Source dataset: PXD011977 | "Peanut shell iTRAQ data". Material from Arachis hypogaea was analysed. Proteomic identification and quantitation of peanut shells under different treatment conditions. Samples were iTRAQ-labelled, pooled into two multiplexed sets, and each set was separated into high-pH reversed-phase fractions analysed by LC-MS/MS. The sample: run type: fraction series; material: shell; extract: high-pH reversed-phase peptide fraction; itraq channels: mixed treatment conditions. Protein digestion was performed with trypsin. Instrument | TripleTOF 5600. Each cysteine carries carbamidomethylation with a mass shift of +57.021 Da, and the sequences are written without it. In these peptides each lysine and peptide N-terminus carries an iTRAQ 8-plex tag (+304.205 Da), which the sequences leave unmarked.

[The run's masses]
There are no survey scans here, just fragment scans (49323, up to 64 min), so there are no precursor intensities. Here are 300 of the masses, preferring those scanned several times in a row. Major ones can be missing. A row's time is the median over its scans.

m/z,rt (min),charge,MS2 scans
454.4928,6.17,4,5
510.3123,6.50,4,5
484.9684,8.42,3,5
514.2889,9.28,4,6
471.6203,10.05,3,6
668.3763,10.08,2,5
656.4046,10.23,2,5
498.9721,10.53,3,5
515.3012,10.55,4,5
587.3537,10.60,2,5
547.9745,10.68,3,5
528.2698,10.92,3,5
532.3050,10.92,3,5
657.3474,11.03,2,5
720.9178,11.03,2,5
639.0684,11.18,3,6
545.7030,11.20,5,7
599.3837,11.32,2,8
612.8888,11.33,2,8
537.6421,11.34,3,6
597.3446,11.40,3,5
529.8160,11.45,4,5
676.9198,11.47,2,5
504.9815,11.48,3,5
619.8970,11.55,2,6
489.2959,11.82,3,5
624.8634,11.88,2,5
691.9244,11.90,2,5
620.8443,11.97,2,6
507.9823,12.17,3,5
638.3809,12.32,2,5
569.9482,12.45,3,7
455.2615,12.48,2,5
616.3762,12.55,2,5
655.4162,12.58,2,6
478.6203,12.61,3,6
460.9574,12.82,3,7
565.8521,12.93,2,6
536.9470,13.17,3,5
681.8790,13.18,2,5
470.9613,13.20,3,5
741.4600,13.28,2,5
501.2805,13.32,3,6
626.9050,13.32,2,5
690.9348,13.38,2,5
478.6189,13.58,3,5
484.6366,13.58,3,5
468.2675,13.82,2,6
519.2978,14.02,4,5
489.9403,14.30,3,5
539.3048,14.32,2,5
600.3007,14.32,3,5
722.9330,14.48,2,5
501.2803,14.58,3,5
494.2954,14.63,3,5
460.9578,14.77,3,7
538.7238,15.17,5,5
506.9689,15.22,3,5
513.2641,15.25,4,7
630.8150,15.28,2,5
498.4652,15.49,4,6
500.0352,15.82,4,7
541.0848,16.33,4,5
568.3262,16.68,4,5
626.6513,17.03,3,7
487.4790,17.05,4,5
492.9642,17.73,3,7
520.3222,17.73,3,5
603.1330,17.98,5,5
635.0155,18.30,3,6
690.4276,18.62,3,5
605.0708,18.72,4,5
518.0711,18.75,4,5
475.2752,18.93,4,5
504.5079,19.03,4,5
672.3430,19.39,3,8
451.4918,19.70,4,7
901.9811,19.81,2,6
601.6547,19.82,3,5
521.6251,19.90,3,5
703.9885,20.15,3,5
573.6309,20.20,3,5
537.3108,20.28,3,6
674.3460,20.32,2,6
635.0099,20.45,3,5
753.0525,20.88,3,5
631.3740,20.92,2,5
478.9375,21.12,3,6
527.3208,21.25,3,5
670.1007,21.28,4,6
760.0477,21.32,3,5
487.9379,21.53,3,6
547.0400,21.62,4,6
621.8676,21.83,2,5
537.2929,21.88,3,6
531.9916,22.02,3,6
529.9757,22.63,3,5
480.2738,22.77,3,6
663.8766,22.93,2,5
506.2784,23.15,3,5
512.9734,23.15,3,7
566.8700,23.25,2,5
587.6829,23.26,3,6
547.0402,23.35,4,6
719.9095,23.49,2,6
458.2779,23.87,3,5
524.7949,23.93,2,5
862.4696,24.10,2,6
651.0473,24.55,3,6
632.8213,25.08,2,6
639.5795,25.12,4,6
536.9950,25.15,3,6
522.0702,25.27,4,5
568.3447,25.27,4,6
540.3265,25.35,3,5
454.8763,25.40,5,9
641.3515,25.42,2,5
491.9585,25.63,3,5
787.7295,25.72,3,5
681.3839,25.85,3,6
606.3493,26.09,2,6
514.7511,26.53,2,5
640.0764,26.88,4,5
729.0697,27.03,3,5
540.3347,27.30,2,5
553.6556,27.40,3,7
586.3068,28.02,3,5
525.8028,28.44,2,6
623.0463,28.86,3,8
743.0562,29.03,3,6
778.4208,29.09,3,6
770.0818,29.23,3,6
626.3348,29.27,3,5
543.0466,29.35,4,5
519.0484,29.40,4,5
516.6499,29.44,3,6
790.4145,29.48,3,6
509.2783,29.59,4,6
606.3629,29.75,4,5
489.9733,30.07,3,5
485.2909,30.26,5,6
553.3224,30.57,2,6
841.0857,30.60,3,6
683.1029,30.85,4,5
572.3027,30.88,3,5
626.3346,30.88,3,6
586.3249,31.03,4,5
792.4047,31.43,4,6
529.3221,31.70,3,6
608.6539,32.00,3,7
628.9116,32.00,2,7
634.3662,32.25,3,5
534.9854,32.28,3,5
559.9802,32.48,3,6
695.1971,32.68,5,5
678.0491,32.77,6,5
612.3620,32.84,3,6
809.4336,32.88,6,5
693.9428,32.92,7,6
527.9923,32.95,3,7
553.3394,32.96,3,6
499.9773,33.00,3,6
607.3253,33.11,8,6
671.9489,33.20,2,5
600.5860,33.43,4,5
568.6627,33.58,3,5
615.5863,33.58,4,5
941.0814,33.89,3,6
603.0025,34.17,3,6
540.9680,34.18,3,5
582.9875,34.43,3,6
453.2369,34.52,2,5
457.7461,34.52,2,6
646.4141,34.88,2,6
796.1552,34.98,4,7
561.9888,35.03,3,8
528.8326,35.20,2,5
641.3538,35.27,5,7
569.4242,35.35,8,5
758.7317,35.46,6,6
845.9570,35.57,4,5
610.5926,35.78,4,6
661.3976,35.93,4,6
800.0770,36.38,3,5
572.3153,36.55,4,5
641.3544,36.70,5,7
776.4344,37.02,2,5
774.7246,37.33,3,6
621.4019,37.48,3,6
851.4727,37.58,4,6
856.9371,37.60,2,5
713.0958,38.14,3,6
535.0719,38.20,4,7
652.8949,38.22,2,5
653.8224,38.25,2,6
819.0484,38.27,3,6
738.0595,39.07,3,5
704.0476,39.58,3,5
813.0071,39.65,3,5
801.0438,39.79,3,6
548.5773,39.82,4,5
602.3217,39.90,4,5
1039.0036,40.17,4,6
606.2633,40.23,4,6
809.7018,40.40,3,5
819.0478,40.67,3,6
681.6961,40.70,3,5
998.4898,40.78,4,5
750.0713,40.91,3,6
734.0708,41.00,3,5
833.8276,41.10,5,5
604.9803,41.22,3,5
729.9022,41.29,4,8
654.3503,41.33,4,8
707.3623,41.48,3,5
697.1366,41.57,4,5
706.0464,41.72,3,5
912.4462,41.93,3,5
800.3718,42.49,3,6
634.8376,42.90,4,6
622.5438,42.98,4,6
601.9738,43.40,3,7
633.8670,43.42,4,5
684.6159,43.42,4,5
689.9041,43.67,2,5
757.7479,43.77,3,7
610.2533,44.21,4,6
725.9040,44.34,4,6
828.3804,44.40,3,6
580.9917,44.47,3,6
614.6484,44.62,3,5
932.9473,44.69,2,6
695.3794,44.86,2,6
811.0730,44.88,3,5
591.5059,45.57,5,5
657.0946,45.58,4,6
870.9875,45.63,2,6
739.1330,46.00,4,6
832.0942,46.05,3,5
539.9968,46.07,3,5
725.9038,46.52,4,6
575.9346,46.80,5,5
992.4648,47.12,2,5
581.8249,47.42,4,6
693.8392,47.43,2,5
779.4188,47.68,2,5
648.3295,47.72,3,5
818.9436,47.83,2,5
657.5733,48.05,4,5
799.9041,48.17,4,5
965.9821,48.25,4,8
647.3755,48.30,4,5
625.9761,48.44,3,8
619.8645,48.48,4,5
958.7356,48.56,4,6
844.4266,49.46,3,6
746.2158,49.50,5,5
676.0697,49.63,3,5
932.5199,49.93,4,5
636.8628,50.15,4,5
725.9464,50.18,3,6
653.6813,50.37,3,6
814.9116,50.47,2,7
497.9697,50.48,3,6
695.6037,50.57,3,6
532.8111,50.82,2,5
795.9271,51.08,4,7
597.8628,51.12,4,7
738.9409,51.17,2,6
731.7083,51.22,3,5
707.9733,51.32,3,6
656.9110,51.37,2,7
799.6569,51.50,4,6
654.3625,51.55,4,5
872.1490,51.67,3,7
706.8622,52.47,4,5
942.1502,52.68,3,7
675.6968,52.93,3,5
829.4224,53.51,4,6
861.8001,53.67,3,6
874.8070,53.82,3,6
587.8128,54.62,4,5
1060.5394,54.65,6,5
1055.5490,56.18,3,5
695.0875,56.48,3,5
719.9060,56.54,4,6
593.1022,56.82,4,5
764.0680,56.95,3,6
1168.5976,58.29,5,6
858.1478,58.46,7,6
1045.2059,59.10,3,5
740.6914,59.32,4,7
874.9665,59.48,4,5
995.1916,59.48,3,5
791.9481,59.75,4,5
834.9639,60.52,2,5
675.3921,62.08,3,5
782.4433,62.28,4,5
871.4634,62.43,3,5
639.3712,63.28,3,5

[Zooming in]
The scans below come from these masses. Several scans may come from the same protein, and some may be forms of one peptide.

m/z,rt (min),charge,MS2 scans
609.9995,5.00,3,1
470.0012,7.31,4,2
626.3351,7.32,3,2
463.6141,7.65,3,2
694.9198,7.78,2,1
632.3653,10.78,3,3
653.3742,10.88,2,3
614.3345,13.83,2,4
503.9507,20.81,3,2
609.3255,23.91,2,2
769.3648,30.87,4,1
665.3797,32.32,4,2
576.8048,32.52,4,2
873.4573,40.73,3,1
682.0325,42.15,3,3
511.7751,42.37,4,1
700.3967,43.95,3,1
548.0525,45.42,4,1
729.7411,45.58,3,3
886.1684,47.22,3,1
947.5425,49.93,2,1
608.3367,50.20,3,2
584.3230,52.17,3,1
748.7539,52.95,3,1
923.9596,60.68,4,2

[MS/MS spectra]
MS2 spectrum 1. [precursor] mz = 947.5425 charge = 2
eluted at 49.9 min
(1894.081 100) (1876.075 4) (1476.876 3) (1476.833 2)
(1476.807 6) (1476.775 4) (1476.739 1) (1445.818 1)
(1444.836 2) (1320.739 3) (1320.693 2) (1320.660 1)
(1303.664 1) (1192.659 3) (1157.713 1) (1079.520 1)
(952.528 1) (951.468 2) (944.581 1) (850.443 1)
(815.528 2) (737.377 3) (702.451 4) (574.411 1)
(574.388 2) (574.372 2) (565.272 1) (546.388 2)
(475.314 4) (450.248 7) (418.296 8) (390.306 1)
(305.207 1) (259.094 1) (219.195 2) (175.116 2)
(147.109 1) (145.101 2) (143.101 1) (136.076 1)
Fragment matches: [(175.116, "y1 +R"), (450.248, "y3 +FQ"), (565.272, "y4 +D"), (850.443, "y7 +IAT"), (1320.693, "y11"), (1476.775, "y13 +GV"), (418.296, "b1 +L"), (475.314, "b2 +G"), (574.388, "b3 +V"), (702.451, "b4 +Q"), (815.528, "b5 +L"), (1157.713, "b8 +QTI"), (1444.836, "b11 +ATD"), (1303.664, "y11-NH3"), (390.306, "a1"), (546.388, "a3")]
Peptide call: LGVQLQTIATDFQR
Estimated probability: 0.99
Source protein: Proteasome subunit beta (Ahy_A05g022541, A0A445D0T6)

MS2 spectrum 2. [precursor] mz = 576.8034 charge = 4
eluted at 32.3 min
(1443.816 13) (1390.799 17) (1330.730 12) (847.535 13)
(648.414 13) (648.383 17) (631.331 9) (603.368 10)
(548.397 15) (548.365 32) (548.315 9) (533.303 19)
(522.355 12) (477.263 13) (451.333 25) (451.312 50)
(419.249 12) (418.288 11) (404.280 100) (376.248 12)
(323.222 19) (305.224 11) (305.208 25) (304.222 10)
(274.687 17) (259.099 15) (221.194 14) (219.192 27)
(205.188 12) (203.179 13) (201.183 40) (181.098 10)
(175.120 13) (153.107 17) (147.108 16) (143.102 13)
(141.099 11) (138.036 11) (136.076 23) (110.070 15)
Fragment matches: [(451.312, "y1 +K"), (548.365, "y2 +P"), (274.687, "y2++"), (847.535, "y5 +PTT"), (404.280, "b1 +V"), (648.414, "b3 +PF")]
Peptide call: VPFFSDDEDTPTTPK
Estimated probability: 0.90
Source protein: Nucleoporin autopeptidase (DS421_19g656710, A0A6B9V803)

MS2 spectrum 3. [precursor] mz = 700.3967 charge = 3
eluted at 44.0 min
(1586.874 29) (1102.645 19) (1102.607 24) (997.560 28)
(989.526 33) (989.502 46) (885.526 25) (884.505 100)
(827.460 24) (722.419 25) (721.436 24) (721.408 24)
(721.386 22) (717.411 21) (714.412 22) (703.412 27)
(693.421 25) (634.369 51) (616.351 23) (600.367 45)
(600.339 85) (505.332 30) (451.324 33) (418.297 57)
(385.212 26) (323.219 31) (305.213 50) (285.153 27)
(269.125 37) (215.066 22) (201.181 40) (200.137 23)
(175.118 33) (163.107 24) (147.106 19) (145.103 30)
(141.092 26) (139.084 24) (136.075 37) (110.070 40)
Fragment matches: [(175.118, "y1 +R"), (600.339, "y5"), (827.460, "y7 +NL"), (884.505, "y8 +G"), (997.560, "y9 +L"), (418.297, "b1 +L"), (505.332, "b2 +S"), (634.369, "b3 +E"), (721.408, "b4 +S"), (989.526, "b7 +PGN"), (1102.607, "b8 +L"), (385.212, "y3-NH3"), (616.351, "b3-H2O"), (269.125, "internal PGN"), (285.153, "internal GNL"), (305.213, "whole tag")]
Peptide call: LSESPGNLLGNLPTNIR
Estimated probability: 0.99
Source protein: DYW domain-containing protein (Ahy_B03g068807, A0A445AAW1)

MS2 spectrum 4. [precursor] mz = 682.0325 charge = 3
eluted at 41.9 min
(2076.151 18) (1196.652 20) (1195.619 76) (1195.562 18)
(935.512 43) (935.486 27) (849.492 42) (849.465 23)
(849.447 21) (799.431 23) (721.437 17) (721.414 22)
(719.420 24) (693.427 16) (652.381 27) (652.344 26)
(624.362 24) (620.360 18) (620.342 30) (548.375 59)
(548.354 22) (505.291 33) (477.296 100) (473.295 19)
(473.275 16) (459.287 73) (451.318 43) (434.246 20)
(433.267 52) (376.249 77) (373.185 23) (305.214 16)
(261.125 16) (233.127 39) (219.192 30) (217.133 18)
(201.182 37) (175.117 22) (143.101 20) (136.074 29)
Fragment matches: [(175.117, "y1 +R"), (473.275, "y4 +GLQ"), (620.360, "y5 +F"), (719.420, "y6 +V"), (935.486, "y8 +SE"), (1195.619, "y10 +PY"), (376.249, "b1 +A"), (477.296, "b2 +T"), (721.414, "b4 +PF"), (849.465, "b5 +Q"), (459.287, "b2-H2O"), (373.185, "internal PFQ"), (136.074, "Y immonium"), (305.214, "whole tag")]
Peptide call: ATPFQPYSEVFGLQR
Estimated probability: 0.99
Source protein: Chlorophyll a-b binding protein, chloroplastic (Ahy_A02g006766, A0A445EAT1)

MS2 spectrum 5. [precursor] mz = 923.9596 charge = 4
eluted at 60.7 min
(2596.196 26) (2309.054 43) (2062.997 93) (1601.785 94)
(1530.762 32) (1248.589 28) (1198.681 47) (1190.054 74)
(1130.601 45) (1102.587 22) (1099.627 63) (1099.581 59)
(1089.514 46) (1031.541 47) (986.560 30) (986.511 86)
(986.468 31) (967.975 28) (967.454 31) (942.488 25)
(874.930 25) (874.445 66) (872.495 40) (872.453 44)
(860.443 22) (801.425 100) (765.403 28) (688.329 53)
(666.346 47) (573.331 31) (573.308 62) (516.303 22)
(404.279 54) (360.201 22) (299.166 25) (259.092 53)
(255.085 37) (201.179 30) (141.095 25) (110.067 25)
Fragment matches: none
Peptide call: no peptide assigned

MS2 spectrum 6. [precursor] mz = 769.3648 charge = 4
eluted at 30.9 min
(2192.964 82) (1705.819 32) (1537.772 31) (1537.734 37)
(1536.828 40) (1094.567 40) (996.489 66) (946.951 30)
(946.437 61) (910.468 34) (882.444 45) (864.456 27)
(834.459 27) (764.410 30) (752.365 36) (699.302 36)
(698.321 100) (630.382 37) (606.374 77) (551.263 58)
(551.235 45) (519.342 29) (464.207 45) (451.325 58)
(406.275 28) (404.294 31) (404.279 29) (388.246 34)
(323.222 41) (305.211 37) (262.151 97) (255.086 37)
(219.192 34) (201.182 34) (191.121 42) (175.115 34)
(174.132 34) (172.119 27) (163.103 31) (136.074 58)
Fragment matches: [(175.115, "y1 +R"), (262.151, "y2 +S"), (464.207, "y4 +SD"), (551.235, "y5 +S"), (698.321, "y6 +F"), (882.444, "y8 +LA"), (519.342, "b2 +TL"), (606.374, "b3 +S"), (834.459, "b5 +PM"), (946.437, "b14++"), (2192.964, "b17 +VSD"), (136.074, "Y immonium"), (305.211, "whole tag")]
Peptide call: TLSPMQEYEGHEQGVSDLAFSSDSR
Estimated probability: 0.90
Source protein: WDR5-like beta-propeller domain-containing protein (Ahy_B01g055707, A0A445AWW0)

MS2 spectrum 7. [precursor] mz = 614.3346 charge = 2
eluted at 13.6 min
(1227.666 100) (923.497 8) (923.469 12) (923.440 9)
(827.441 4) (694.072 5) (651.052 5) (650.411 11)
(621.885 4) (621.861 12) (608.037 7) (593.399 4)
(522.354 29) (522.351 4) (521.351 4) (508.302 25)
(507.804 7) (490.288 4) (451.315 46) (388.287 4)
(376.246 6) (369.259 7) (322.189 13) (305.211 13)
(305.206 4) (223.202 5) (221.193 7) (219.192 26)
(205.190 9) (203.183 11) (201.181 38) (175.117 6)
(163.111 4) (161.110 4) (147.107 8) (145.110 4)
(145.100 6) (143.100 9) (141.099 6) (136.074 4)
Fragment matches: [(175.117, "y1 +R"), (322.189, "y2 +F"), (376.246, "b1 +A"), (490.288, "b2 +N"), (1227.666, "precursor"), (305.211, "whole tag")]
Peptide call: ANLSSEFR
Estimated probability: 0.90
Source protein: E1 ubiquitin-activating enzyme (Ahy_A07g032472, A0A445C6Y4)

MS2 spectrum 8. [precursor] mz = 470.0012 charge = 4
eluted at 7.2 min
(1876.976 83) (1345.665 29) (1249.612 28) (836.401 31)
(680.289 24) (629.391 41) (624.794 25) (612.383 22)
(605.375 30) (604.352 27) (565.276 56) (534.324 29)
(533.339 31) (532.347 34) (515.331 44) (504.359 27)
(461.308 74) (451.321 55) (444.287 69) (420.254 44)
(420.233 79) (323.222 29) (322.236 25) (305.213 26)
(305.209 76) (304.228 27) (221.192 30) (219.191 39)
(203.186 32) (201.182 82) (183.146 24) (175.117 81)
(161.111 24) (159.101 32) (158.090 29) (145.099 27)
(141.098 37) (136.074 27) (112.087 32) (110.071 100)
Fragment matches: [(175.117, "y1 +R"), (565.276, "y4 +FNE"), (680.289, "y5 +D"), (836.401, "y6 +R"), (624.794, "y10++"), (1345.665, "y11 +P"), (461.308, "b1 +R"), (532.347, "b2 +A"), (629.391, "b3 +P"), (158.090, "y1-NH3"), (515.331, "b2-NH3"), (612.383, "b3-NH3"), (504.359, "a2"), (1876.976, "precursor"), (112.087, "R-NH3 immonium"), (305.209, "whole tag")]
Peptide call: RAPPLSDRDFNER
Estimated probability: 0.99
Source protein: Urease accessory protein G (Ahy_B03g062090, A0A444ZT13)

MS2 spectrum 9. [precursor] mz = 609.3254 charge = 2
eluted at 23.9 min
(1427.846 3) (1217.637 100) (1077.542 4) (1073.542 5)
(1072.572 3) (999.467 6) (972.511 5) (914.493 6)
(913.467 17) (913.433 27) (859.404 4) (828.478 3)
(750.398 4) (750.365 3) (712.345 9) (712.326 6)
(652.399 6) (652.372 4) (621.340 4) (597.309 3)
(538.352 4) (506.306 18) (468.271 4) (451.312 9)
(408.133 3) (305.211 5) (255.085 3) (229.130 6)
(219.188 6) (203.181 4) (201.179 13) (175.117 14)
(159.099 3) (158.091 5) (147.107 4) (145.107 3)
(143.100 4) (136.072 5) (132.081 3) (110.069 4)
Fragment matches: [(175.117, "y1 +R"), (506.306, "y4 +FIA"), (621.340, "y5 +D"), (750.365, "y6 +E"), (468.271, "b1 +Y"), (597.309, "b2 +E"), (712.345, "b3 +D"), (859.404, "b4 +F"), (972.511, "b5 +I"), (158.091, "y1-NH3"), (229.130, "y2-NH3"), (1217.637, "precursor"), (136.072, "Y immonium"), (305.211, "whole tag")]
Peptide call: YEDFIAR
Estimated probability: 0.99
Source protein: EF-hand domain-containing protein (Ahy_A05g025851, A0A444Z8W2)

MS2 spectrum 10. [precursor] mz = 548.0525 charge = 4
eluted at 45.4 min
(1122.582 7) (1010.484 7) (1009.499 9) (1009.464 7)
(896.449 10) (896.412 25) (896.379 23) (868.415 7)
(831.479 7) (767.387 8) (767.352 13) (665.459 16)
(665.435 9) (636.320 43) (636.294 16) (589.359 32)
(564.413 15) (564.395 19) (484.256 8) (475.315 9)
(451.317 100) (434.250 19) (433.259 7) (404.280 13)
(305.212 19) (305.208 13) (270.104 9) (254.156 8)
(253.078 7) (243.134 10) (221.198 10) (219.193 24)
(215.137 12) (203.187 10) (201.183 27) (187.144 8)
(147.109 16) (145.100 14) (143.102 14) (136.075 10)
Fragment matches: [(451.317, "y1 +K"), (564.395, "y2 +L"), (665.459, "y3 +T"), (434.250, "b1 +E"), (636.320, "b3 +SD"), (767.352, "b4 +M"), (896.412, "b5 +E"), (1009.464, "b6 +I"), (1122.582, "b7 +L"), (305.212, "whole tag")]
Peptide call: ESDMEILEGTITLK via the M+2 peak
Estimated probability: 0.90
Not ruled out: ESDM[Oxidation]EIVEGTITLK (0.10)
Source protein: a variant or close relative of Enoyl reductase (ER) domain-containing protein (Ahy_A02g009977, A0A445EIY9)

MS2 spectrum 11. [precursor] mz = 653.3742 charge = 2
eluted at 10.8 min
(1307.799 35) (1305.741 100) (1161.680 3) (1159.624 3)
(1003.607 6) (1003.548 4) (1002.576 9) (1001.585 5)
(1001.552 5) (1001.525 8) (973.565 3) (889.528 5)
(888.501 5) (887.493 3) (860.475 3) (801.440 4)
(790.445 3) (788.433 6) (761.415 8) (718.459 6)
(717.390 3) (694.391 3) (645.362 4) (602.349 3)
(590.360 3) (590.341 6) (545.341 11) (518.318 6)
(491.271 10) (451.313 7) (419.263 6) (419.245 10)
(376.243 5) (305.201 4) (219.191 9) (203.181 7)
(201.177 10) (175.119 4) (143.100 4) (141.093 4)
Fragment matches: [(175.119, "y1 +R"), (545.341, "y5"), (717.390, "y7 +GD"), (788.433, "y8 +A"), (887.493, "y9 +V"), (419.263, "b1 +N"), (518.318, "b2 +V"), (761.415, "b5 +AGD"), (860.475, "b6 +V"), (973.565, "b7 +I"), (1305.741, "precursor")]
Peptide call: NVAGDVIGTR
Estimated probability: 0.99
Source protein: Chlorophyll a-b binding protein, chloroplastic (Ahy_A02g006766, A0A445EAT1)

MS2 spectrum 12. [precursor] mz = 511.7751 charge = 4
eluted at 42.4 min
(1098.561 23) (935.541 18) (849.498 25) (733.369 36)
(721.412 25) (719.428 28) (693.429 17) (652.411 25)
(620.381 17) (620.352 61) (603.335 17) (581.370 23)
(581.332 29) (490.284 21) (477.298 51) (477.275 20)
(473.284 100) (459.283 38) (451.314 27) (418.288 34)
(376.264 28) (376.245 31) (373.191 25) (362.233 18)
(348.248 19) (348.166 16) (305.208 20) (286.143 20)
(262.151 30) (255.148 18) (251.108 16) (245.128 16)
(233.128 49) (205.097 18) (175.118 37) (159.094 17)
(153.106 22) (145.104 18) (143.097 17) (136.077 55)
The same neutral mass as scan 4, at another charge. Shared peaks include scan 4's b1, b2, b4, y1, y4, y5 and y6.
Fragment matches: [(175.118, "y1 +R"), (473.284, "y4 +GLQ"), (620.352, "y5 +F"), (719.428, "y6 +V"), (1098.561, "y9 +YSE"), (376.245, "b1 +A"), (477.298, "b2 +T"), (721.412, "b4 +PF"), (603.335, "y5-NH3"), (459.283, "b2-H2O"), (348.248, "a1"), (693.429, "a4"), (205.097, "internal FG"), (245.128, "internal PF"), (136.077, "Y immonium")]
Peptide call: ATPFQPYSEVFGLQR
Estimated probability: 0.99
Source protein: Chlorophyll a-b binding protein, chloroplastic (Ahy_A02g006766, A0A445EAT1)

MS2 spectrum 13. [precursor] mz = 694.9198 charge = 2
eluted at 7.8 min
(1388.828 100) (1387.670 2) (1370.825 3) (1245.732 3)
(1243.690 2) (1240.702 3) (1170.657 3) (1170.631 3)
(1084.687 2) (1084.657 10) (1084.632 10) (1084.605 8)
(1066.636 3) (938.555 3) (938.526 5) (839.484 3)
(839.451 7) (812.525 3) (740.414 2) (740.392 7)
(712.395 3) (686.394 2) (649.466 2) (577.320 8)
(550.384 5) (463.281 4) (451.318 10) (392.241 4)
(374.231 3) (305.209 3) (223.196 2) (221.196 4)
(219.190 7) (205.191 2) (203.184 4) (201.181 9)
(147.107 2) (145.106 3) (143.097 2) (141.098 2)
Fragment matches: [(451.318, "y1 +K"), (550.384, "y2 +V"), (649.466, "y3 +V"), (812.525, "y4 +Y"), (392.241, "b1 +S"), (463.281, "b2 +A"), (577.320, "b3 +N"), (740.392, "b4 +Y"), (839.451, "b5 +V"), (938.526, "b6 +V"), (712.395, "a4"), (1388.828, "precursor")]
Peptide call: SANYVVK
Estimated probability: 0.99
Source protein: MD-2-related lipid-recognition domain-containing protein (Ahy_A07g031635, A0A445C4M4)

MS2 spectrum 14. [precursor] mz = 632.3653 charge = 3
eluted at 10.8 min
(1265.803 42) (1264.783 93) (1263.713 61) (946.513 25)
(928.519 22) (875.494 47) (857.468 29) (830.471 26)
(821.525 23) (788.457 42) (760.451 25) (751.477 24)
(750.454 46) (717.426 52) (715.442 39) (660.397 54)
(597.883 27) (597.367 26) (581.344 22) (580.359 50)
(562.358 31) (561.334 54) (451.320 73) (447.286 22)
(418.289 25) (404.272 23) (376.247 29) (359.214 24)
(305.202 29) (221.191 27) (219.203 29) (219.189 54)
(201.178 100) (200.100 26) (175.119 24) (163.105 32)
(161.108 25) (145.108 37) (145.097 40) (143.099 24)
Fragment matches: [(451.320, "y1 +K"), (580.359, "y2 +E"), (750.454, "y4 +GL"), (376.247, "b1 +A"), (447.286, "b2 +A"), (561.334, "b3 +N"), (660.397, "b4 +V"), (717.426, "b5 +G"), (788.457, "b6 +A"), (875.494, "b7 +S"), (946.513, "b8 +A"), (562.358, "y2-H2O"), (857.468, "b7-H2O"), (928.519, "b8-H2O")]
Peptide call: AANVGASAQAGLEK
Estimated probability: 0.99
Source protein: Late embryogenesis abundant protein group 4 protein (LEA4-1, E5FHY9)

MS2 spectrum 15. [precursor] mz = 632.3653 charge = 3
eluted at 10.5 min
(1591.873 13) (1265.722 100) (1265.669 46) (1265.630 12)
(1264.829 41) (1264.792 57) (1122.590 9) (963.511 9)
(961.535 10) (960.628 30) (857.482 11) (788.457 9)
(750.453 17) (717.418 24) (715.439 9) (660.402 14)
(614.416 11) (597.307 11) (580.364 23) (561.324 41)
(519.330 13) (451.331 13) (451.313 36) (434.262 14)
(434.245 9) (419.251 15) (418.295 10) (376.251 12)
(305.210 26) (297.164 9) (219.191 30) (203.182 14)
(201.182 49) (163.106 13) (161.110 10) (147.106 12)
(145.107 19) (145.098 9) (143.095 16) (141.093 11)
Same precursor as scan 14 and at about the same time. Shared peaks include scan 14's b1, b3, b4, b5, b6, y1, y2 and y4.
Fragment matches: [(451.313, "y1 +K"), (580.364, "y2 +E"), (750.453, "y4 +GL"), (376.251, "b1 +A"), (561.324, "b3 +AN"), (660.402, "b4 +V"), (717.418, "b5 +G"), (788.457, "b6 +A"), (857.482, "b7-H2O"), (305.210, "whole tag")]
Peptide call: AANVGASAQAGLEK
Estimated probability: 0.99
Source protein: Late embryogenesis abundant protein group 4 protein (LEA4-1, E5FHY9)

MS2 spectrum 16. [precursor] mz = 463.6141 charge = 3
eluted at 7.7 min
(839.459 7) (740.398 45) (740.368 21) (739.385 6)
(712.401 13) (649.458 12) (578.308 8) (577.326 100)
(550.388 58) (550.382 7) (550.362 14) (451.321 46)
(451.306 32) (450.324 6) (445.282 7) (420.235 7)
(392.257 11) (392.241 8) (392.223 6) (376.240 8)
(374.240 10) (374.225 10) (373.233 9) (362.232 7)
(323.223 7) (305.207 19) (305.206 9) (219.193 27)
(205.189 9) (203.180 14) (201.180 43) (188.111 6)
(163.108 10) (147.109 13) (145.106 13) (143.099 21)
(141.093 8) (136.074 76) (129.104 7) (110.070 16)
The same neutral mass as scan 13, at another charge and at about the same time. The peaks in common include that scan's b1, b3, b5, y1, y2 and y3.
Fragment matches: [(451.321, "y1 +K"), (550.388, "y2 +V"), (649.458, "y3 +V"), (392.241, "b1 +S"), (577.326, "b3 +AN"), (839.459, "b5 +YV"), (136.074, "Y immonium")]
Peptide call: SANYVVK
Estimated probability: 0.99
Source protein: MD-2-related lipid-recognition domain-containing protein (Ahy_A07g031635, A0A445C4M4)

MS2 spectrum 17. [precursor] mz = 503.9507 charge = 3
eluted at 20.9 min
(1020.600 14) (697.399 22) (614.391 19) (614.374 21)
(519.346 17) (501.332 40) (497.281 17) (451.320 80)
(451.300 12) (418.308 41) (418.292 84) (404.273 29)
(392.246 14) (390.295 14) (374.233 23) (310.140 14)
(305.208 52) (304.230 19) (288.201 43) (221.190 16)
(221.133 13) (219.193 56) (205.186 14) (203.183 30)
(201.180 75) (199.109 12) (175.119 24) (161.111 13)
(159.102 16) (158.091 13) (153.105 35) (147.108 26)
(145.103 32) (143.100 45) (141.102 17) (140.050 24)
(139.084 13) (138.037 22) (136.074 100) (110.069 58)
Fragment matches: [(451.320, "y1 +K"), (614.374, "y2 +Y"), (418.292, "b1 +L"), (519.346, "b2 +T"), (501.332, "b2-H2O"), (390.295, "a1"), (136.074, "Y immonium")]
Peptide call: LTFN[Deamidated]DYK
Estimated probability: 0.85
Not ruled out: LTFNDYK via the M+1 peak (0.10)
Source protein: MD-2-related lipid-recognition domain-containing protein (Ahy_A07g031635, A0A445C4M4)

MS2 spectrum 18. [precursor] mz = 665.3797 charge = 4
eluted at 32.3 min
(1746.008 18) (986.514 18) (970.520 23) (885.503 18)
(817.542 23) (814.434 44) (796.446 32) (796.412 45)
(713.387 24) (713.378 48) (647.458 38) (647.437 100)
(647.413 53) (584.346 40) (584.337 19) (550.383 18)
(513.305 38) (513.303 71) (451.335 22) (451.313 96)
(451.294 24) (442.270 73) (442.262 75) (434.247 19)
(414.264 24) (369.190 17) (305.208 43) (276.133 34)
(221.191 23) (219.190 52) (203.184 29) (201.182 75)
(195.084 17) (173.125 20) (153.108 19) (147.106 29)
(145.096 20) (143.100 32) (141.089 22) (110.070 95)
Fragment matches: [(451.313, "y1 +K"), (550.383, "y2 +V"), (647.437, "y3 +P"), (817.542, "y5 +GI"), (1746.008, "y13"), (442.270, "b1 +H"), (513.305, "b2 +A"), (584.346, "b3 +A"), (713.387, "b4 +E"), (814.434, "b5 +T"), (970.520, "b7 +VG"), (796.412, "b5-H2O"), (276.133, "internal FQ"), (110.070, "H immonium")]
Peptide call: HAAETVGFFQVVNHGIPVK
Estimated probability: 0.99
Source protein: Fe2OG dioxygenase domain-containing protein (Ahy_B05g074052, A0A444YXU3)

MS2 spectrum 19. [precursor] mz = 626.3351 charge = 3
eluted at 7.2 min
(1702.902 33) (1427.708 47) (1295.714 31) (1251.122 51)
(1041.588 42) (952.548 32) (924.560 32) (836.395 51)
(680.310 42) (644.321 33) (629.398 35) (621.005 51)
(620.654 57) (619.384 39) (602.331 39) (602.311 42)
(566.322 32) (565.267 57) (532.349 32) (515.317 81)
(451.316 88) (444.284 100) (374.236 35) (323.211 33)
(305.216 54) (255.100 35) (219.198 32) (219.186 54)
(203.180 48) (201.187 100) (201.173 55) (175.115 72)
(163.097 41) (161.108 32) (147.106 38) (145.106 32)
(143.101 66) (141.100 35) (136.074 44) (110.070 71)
The same neutral mass as scan 8, in a different charge state and at about the same time. Recurring here: scan 8's b2, b3, y1, y4 and y6.
Fragment matches: [(175.115, "y1 +R"), (565.267, "y4 +FNE"), (680.310, "y5 +D"), (836.395, "y6 +R"), (532.349, "b2 +RA"), (629.398, "b3 +P"), (1041.588, "b7"), (1702.902, "b12"), (515.317, "b2-NH3"), (1295.714, "b9-NH3"), (620.654, "precursor-NH3+++")]
Peptide call: RAPPLSDRDFNER
Estimated probability: 0.99
Source protein: Urease accessory protein G (Ahy_B03g062090, A0A444ZT13)

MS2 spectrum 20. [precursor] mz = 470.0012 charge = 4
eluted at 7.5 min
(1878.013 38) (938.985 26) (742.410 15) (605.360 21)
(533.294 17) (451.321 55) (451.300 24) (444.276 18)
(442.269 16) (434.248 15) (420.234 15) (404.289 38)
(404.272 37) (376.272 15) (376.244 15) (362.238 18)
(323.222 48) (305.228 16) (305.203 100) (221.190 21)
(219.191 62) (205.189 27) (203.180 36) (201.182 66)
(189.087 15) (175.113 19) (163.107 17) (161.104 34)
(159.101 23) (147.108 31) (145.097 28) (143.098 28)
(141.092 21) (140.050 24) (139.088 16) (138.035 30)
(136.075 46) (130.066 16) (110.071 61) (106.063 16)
Fragment matches: none
Peptide call: RAPPLSDRDFNER
Estimated probability: 0.60
Source protein: Urease accessory protein G (Ahy_B03g062090, A0A444ZT13), if the peptide is right

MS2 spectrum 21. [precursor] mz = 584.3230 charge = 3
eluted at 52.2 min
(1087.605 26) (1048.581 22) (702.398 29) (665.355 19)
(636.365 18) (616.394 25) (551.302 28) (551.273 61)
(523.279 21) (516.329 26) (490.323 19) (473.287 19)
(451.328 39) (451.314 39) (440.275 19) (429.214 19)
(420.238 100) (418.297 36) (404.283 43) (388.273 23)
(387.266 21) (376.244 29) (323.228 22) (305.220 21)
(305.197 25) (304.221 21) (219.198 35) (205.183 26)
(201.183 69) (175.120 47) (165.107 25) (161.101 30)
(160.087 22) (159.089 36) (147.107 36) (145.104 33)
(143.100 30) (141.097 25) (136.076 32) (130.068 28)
Fragment matches: [(175.120, "y1 +R"), (387.266, "y3 +LV"), (702.398, "y5 +WE"), (1087.605, "y10"), (420.238, "b1 +D"), (551.273, "b2 +M"), (523.279, "a2"), (636.365, "a3"), (429.214, "internal LWE")]
Peptide call: DMISGGALWELVR
Estimated probability: 0.98
Source protein: Kinesin-like protein (Ahy_A02g005324, A0A445E699)

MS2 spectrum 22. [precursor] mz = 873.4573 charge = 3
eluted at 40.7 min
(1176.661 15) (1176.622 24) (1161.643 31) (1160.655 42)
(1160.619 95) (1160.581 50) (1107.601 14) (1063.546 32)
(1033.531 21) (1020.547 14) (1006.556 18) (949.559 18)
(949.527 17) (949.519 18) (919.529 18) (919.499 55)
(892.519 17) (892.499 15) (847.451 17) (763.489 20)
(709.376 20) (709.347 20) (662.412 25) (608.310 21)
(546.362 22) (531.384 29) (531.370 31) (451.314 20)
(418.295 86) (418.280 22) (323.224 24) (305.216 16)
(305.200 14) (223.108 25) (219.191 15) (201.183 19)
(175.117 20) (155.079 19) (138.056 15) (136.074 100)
Fragment matches: [(175.117, "y1 +R"), (608.310, "y6"), (709.376, "y7 +T"), (919.499, "y9 +PL"), (1063.546, "y11 +GS"), (1160.619, "y12 +P"), (418.295, "b1 +I"), (531.384, "b2 +L"), (662.412, "b3 +M"), (892.519, "b5 +TE"), (949.527, "b6 +G"), (1107.601, "b8 +AS"), (1176.622, "b9-H2O"), (136.074, "Y immonium")]
Peptide call: ILMTEGASSYTPGSPLTGYGVGR
Estimated probability: 0.99
Source protein: Enoyl reductase (ER) domain-containing protein (Ahy_A02g009977, A0A445EIY9)

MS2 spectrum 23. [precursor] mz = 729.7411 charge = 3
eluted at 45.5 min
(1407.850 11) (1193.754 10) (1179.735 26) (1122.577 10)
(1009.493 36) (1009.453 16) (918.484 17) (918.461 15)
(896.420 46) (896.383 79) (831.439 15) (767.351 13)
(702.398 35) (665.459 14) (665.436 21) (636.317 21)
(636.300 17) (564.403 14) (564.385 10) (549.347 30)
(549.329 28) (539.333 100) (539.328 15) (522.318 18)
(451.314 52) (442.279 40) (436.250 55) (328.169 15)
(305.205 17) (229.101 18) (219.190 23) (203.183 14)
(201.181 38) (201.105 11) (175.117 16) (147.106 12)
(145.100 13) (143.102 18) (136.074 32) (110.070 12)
Fragment matches: [(451.314, "y1 +K"), (564.403, "y2 +L"), (665.459, "y3 +T"), (636.317, "b3 +ESD"), (767.351, "b4 +M"), (896.383, "b5 +E"), (1009.493, "b6 +I"), (1122.577, "b7 +L")]
Peptide call: ESDMEILEGTITLK
Estimated probability: 0.99
Source protein: a variant or close relative of Enoyl reductase (ER) domain-containing protein (Ahy_A02g009977, A0A445EIY9)
Likely co-fragmented peptide: MIPTKPM[Oxidation]VVETFSEYPPLGR, 4+, precursor 729.91. Ions: y1 175.117, y4 442.279, y5 539.333, y6 702.398, y7 831.439, b5 1179.735

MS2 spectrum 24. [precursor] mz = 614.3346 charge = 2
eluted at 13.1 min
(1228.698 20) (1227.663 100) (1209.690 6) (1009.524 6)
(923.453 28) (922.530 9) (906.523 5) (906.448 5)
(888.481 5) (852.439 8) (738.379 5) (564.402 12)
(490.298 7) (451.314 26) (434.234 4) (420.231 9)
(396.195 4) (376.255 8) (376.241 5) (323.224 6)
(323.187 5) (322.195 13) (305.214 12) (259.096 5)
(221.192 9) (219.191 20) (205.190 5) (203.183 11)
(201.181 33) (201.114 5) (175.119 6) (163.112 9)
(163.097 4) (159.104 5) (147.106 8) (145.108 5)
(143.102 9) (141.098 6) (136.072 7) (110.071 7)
The same precursor as scan 7 and at about the same time. Recurring here: scan 7's b1, b2 and y1.
Fragment matches: [(175.119, "y1 +R"), (738.379, "y6"), (376.255, "b1 +A"), (490.298, "b2 +N"), (888.481, "b6-H2O"), (1227.663, "precursor"), (305.214, "whole tag")]
Peptide call: ANLSSEFR
Estimated probability: 0.90
Source protein: E1 ubiquitin-activating enzyme (Ahy_A07g032472, A0A445C6Y4)

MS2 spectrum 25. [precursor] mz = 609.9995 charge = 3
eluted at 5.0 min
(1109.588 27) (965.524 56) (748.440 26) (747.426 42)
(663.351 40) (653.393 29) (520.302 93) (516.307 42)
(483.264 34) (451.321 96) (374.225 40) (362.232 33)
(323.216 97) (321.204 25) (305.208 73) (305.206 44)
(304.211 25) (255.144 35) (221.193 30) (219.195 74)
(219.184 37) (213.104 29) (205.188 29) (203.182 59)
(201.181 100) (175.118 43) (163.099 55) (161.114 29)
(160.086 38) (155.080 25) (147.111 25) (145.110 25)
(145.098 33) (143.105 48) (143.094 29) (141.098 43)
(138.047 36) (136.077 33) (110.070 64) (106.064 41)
Fragment matches: [(175.118, "y1 +R"), (965.524, "y9"), (483.264, "y9++"), (663.351, "b4"), (110.070, "H immonium")]
Peptide call: SGDVSLPGATHVDIR
Estimated probability: 0.25
Not ruled out: PNM[Oxidation]VTPGSDSAK (0.05)
Source protein: Kinesin-like protein (Ahy_A02g005324, A0A445E699), if the peptide is right

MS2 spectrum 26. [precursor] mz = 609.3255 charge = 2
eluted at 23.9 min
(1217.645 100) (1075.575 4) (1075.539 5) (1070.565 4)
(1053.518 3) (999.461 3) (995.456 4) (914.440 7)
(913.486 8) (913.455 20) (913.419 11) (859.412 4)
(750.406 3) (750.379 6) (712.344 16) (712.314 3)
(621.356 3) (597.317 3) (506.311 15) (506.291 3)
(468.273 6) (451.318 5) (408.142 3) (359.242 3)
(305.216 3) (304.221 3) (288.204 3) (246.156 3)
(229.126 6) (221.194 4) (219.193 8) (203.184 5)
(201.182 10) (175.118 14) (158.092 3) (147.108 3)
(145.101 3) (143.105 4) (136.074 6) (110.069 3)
Same precursor as scan 9 and at about the same time. Shared peaks include scan 9's b1, b2, b3, b4, y1, y4 and y6.
Fragment matches: [(175.118, "y1 +R"), (246.156, "y2 +A"), (359.242, "y3 +I"), (506.311, "y4 +F"), (750.379, "y6 +ED"), (468.273, "b1 +Y"), (597.317, "b2 +E"), (712.344, "b3 +D"), (859.412, "b4 +F"), (158.092, "y1-NH3"), (229.126, "y2-NH3"), (1217.645, "precursor"), (136.074, "Y immonium")]
Peptide call: YEDFIAR
Estimated probability: 0.99
Source protein: EF-hand domain-containing protein (Ahy_A05g025851, A0A444Z8W2)

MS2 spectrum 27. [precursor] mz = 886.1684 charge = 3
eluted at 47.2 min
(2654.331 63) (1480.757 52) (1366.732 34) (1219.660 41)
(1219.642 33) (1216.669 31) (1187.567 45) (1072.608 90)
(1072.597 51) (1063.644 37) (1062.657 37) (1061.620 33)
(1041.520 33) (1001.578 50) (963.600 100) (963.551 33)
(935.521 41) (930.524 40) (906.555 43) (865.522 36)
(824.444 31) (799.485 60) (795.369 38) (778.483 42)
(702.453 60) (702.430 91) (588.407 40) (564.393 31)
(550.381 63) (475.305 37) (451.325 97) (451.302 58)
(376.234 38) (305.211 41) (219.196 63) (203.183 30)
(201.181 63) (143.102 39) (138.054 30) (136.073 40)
Fragment matches: [(451.325, "y1 +K"), (550.381, "y2 +V"), (778.483, "y4 +EV"), (906.555, "y5 +Q"), (1062.657, "y7 +VG"), (588.407, "b3 +AVL"), (702.453, "b4 +N"), (799.485, "b5 +P"), (930.524, "b6 +M"), (1001.578, "b7 +A"), (1072.608, "b8 +A"), (1219.642, "b9 +M[Oxidation]"), (1366.732, "b10 +F"), (1480.757, "b12 +GG"), (305.211, "whole tag")]
Peptide call: AVLNPMAAM[Oxidation]FGGIVGQEVVK via the M+1 peak
Estimated probability: 0.98
Source protein: E1 ubiquitin-activating enzyme (Ahy_A07g032472, A0A445C6Y4)

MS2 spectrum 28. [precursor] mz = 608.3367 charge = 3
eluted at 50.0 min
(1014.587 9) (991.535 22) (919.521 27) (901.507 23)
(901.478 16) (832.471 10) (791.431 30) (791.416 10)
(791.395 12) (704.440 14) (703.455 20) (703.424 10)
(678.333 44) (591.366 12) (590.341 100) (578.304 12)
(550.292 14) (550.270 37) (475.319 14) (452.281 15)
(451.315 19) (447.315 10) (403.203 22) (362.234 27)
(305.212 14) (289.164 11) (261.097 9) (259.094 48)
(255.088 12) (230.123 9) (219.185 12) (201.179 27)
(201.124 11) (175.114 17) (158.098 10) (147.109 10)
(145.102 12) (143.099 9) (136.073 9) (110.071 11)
Fragment matches: [(289.164, "y2 +NR"), (403.203, "y3 +N"), (550.270, "y4 +F"), (678.333, "y5 +Q"), (791.416, "y6 +I"), (991.535, "y8 +SL"), (362.234, "b1 +G"), (475.319, "b2 +L"), (590.341, "b3 +D"), (703.424, "b4 +L"), (832.471, "b5 +E"), (919.521, "b6 +S"), (901.507, "b6-H2O"), (1014.587, "b7-H2O"), (447.315, "a2"), (201.124, "internal SL"), (305.212, "whole tag")]
Peptide call: GLDLESLIQFNNR
Estimated probability: 0.99
Source protein: Nucleoporin autopeptidase (DS421_19g656710, A0A6B9V803)

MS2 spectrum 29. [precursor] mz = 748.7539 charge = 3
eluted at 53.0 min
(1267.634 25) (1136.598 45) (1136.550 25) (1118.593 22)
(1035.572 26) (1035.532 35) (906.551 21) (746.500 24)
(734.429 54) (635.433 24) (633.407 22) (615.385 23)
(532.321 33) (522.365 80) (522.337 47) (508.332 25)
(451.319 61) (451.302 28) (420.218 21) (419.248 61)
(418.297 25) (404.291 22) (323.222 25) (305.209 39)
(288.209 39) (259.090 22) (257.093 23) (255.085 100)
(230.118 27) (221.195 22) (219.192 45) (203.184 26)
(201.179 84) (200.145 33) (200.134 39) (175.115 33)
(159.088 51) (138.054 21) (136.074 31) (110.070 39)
Fragment matches: [(451.319, "y1 +K"), (522.365, "y2 +A"), (635.433, "y3 +L"), (419.248, "b1 +N"), (734.429, "b4 +LTT"), (1035.532, "b6 +WD"), (1136.598, "b7 +T"), (1267.634, "b8 +M"), (615.385, "b3-H2O"), (1118.593, "b7-H2O"), (305.209, "whole tag")]
Peptide call: NLTTWDTMITQLAK
Estimated probability: 0.99
Source protein: DYW domain-containing protein (Ahy_B03g068807, A0A445AAW1)

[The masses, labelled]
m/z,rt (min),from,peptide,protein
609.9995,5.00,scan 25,SGDVSLPGATHVDIR (only a guess),"Kinesin-like protein (A0A445E699), if the peptide is right"
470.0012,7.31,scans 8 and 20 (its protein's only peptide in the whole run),RAPPLSDRDFNER,Urease accessory protein G (A0A444ZT13) (rests on one peptide)
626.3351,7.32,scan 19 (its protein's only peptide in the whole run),RAPPLSDRDFNER,Urease accessory protein G (A0A444ZT13) (rests on one peptide)
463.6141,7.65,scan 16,SANYVVK,MD-2-related lipid-recognition domain-containing protein (A0A445C4M4)
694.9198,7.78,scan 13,SANYVVK,MD-2-related lipid-recognition domain-containing protein (A0A445C4M4)
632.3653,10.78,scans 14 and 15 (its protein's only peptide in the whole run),AANVGASAQAGLEK,LEA4-1 (rests on one peptide)
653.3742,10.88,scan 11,NVAGDVIGTR,"Chlorophyll a-b binding protein, chloroplastic (A0A445EAT1)"
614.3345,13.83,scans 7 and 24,ANLSSEFR,E1 ubiquitin-activating enzyme (A0A445C6Y4)
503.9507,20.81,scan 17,LTFN[Deamidated]DYK,MD-2-related lipid-recognition domain-containing protein (A0A445C4M4)
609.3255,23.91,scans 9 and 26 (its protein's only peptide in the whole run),YEDFIAR,EF-hand domain-containing protein (A0A444Z8W2) (rests on one peptide)
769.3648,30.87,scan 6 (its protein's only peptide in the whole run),TLSPMQEYEGHEQGVSDLAFSSDSR,WDR5-like beta-propeller domain-containing protein (A0A445AWW0) (rests on one peptide)
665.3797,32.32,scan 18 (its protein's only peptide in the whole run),HAAETVGFFQVVNHGIPVK,Fe2OG dioxygenase domain-containing protein (A0A444YXU3) (rests on one peptide)
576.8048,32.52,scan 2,VPFFSDDEDTPTTPK,Nucleoporin autopeptidase (A0A6B9V803)
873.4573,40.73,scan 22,ILMTEGASSYTPGSPLTGYGVGR,Enoyl reductase (ER) domain-containing protein (A0A445EIY9)
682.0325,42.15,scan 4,ATPFQPYSEVFGLQR,"Chlorophyll a-b binding protein, chloroplastic (A0A445EAT1)"
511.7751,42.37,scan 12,ATPFQPYSEVFGLQR,"Chlorophyll a-b binding protein, chloroplastic (A0A445EAT1)"
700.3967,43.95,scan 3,LSESPGNLLGNLPTNIR,DYW domain-containing protein (A0A445AAW1)
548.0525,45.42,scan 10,ESDMEILEGTITLK via the M+2 peak,a variant or close relative of Enoyl reductase (ER) domain-containing protein (A0A445EIY9)
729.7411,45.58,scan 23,ESDMEILEGTITLK,a variant or close relative of Enoyl reductase (ER) domain-containing protein (A0A445EIY9)
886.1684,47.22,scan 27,AVLNPMAAM[Oxidation]FGGIVGQEVVK via the M+1 peak,E1 ubiquitin-activating enzyme (A0A445C6Y4)
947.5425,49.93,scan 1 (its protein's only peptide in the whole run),LGVQLQTIATDFQR,Proteasome subunit beta (A0A445D0T6) (rests on one peptide)
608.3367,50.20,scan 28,GLDLESLIQFNNR,Nucleoporin autopeptidase (A0A6B9V803)
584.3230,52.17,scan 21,DMISGGALWELVR,Kinesin-like protein (A0A445E699)
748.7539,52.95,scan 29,NLTTWDTMITQLAK,DYW domain-containing protein (A0A445AAW1)
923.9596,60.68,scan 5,not assigned,-

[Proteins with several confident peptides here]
- Scans 2 and 28: 2 peptides of Nucleoporin autopeptidase (DS421_19g656710, A0A6B9V803). These scans cover residues 723-737 and 916-928 of its 1024 residues.
- Scans 3 and 29: 2 peptides of DYW domain-containing protein (Ahy_B03g068807, A0A445AAW1). These scans cover residues 567-583 and 746-759 of its 1043 residues.
- Scans 4, 11 and 12: 2 peptides of Chlorophyll a-b binding protein, chloroplastic (Ahy_A02g006766, A0A445EAT1). These scans cover residues 102-111 and 119-133 of its 196 residues.
- Scans 7, 24 and 27: 2 peptides of E1 ubiquitin-activating enzyme (Ahy_A07g032472, A0A445C6Y4). These scans cover residues 524-543 and 973-980 of its 1186 residues.
- Scans 10, 22 and 23: 2 peptides of Enoyl reductase (ER) domain-containing protein (Ahy_A02g009977, A0A445EIY9) or of its close relatives.
- Scans 13, 16 and 17: 2 peptides of MD-2-related lipid-recognition domain-containing protein (Ahy_A07g031635, A0A445C4M4). These scans cover residues 38-44 and 132-138 of its 182 residues.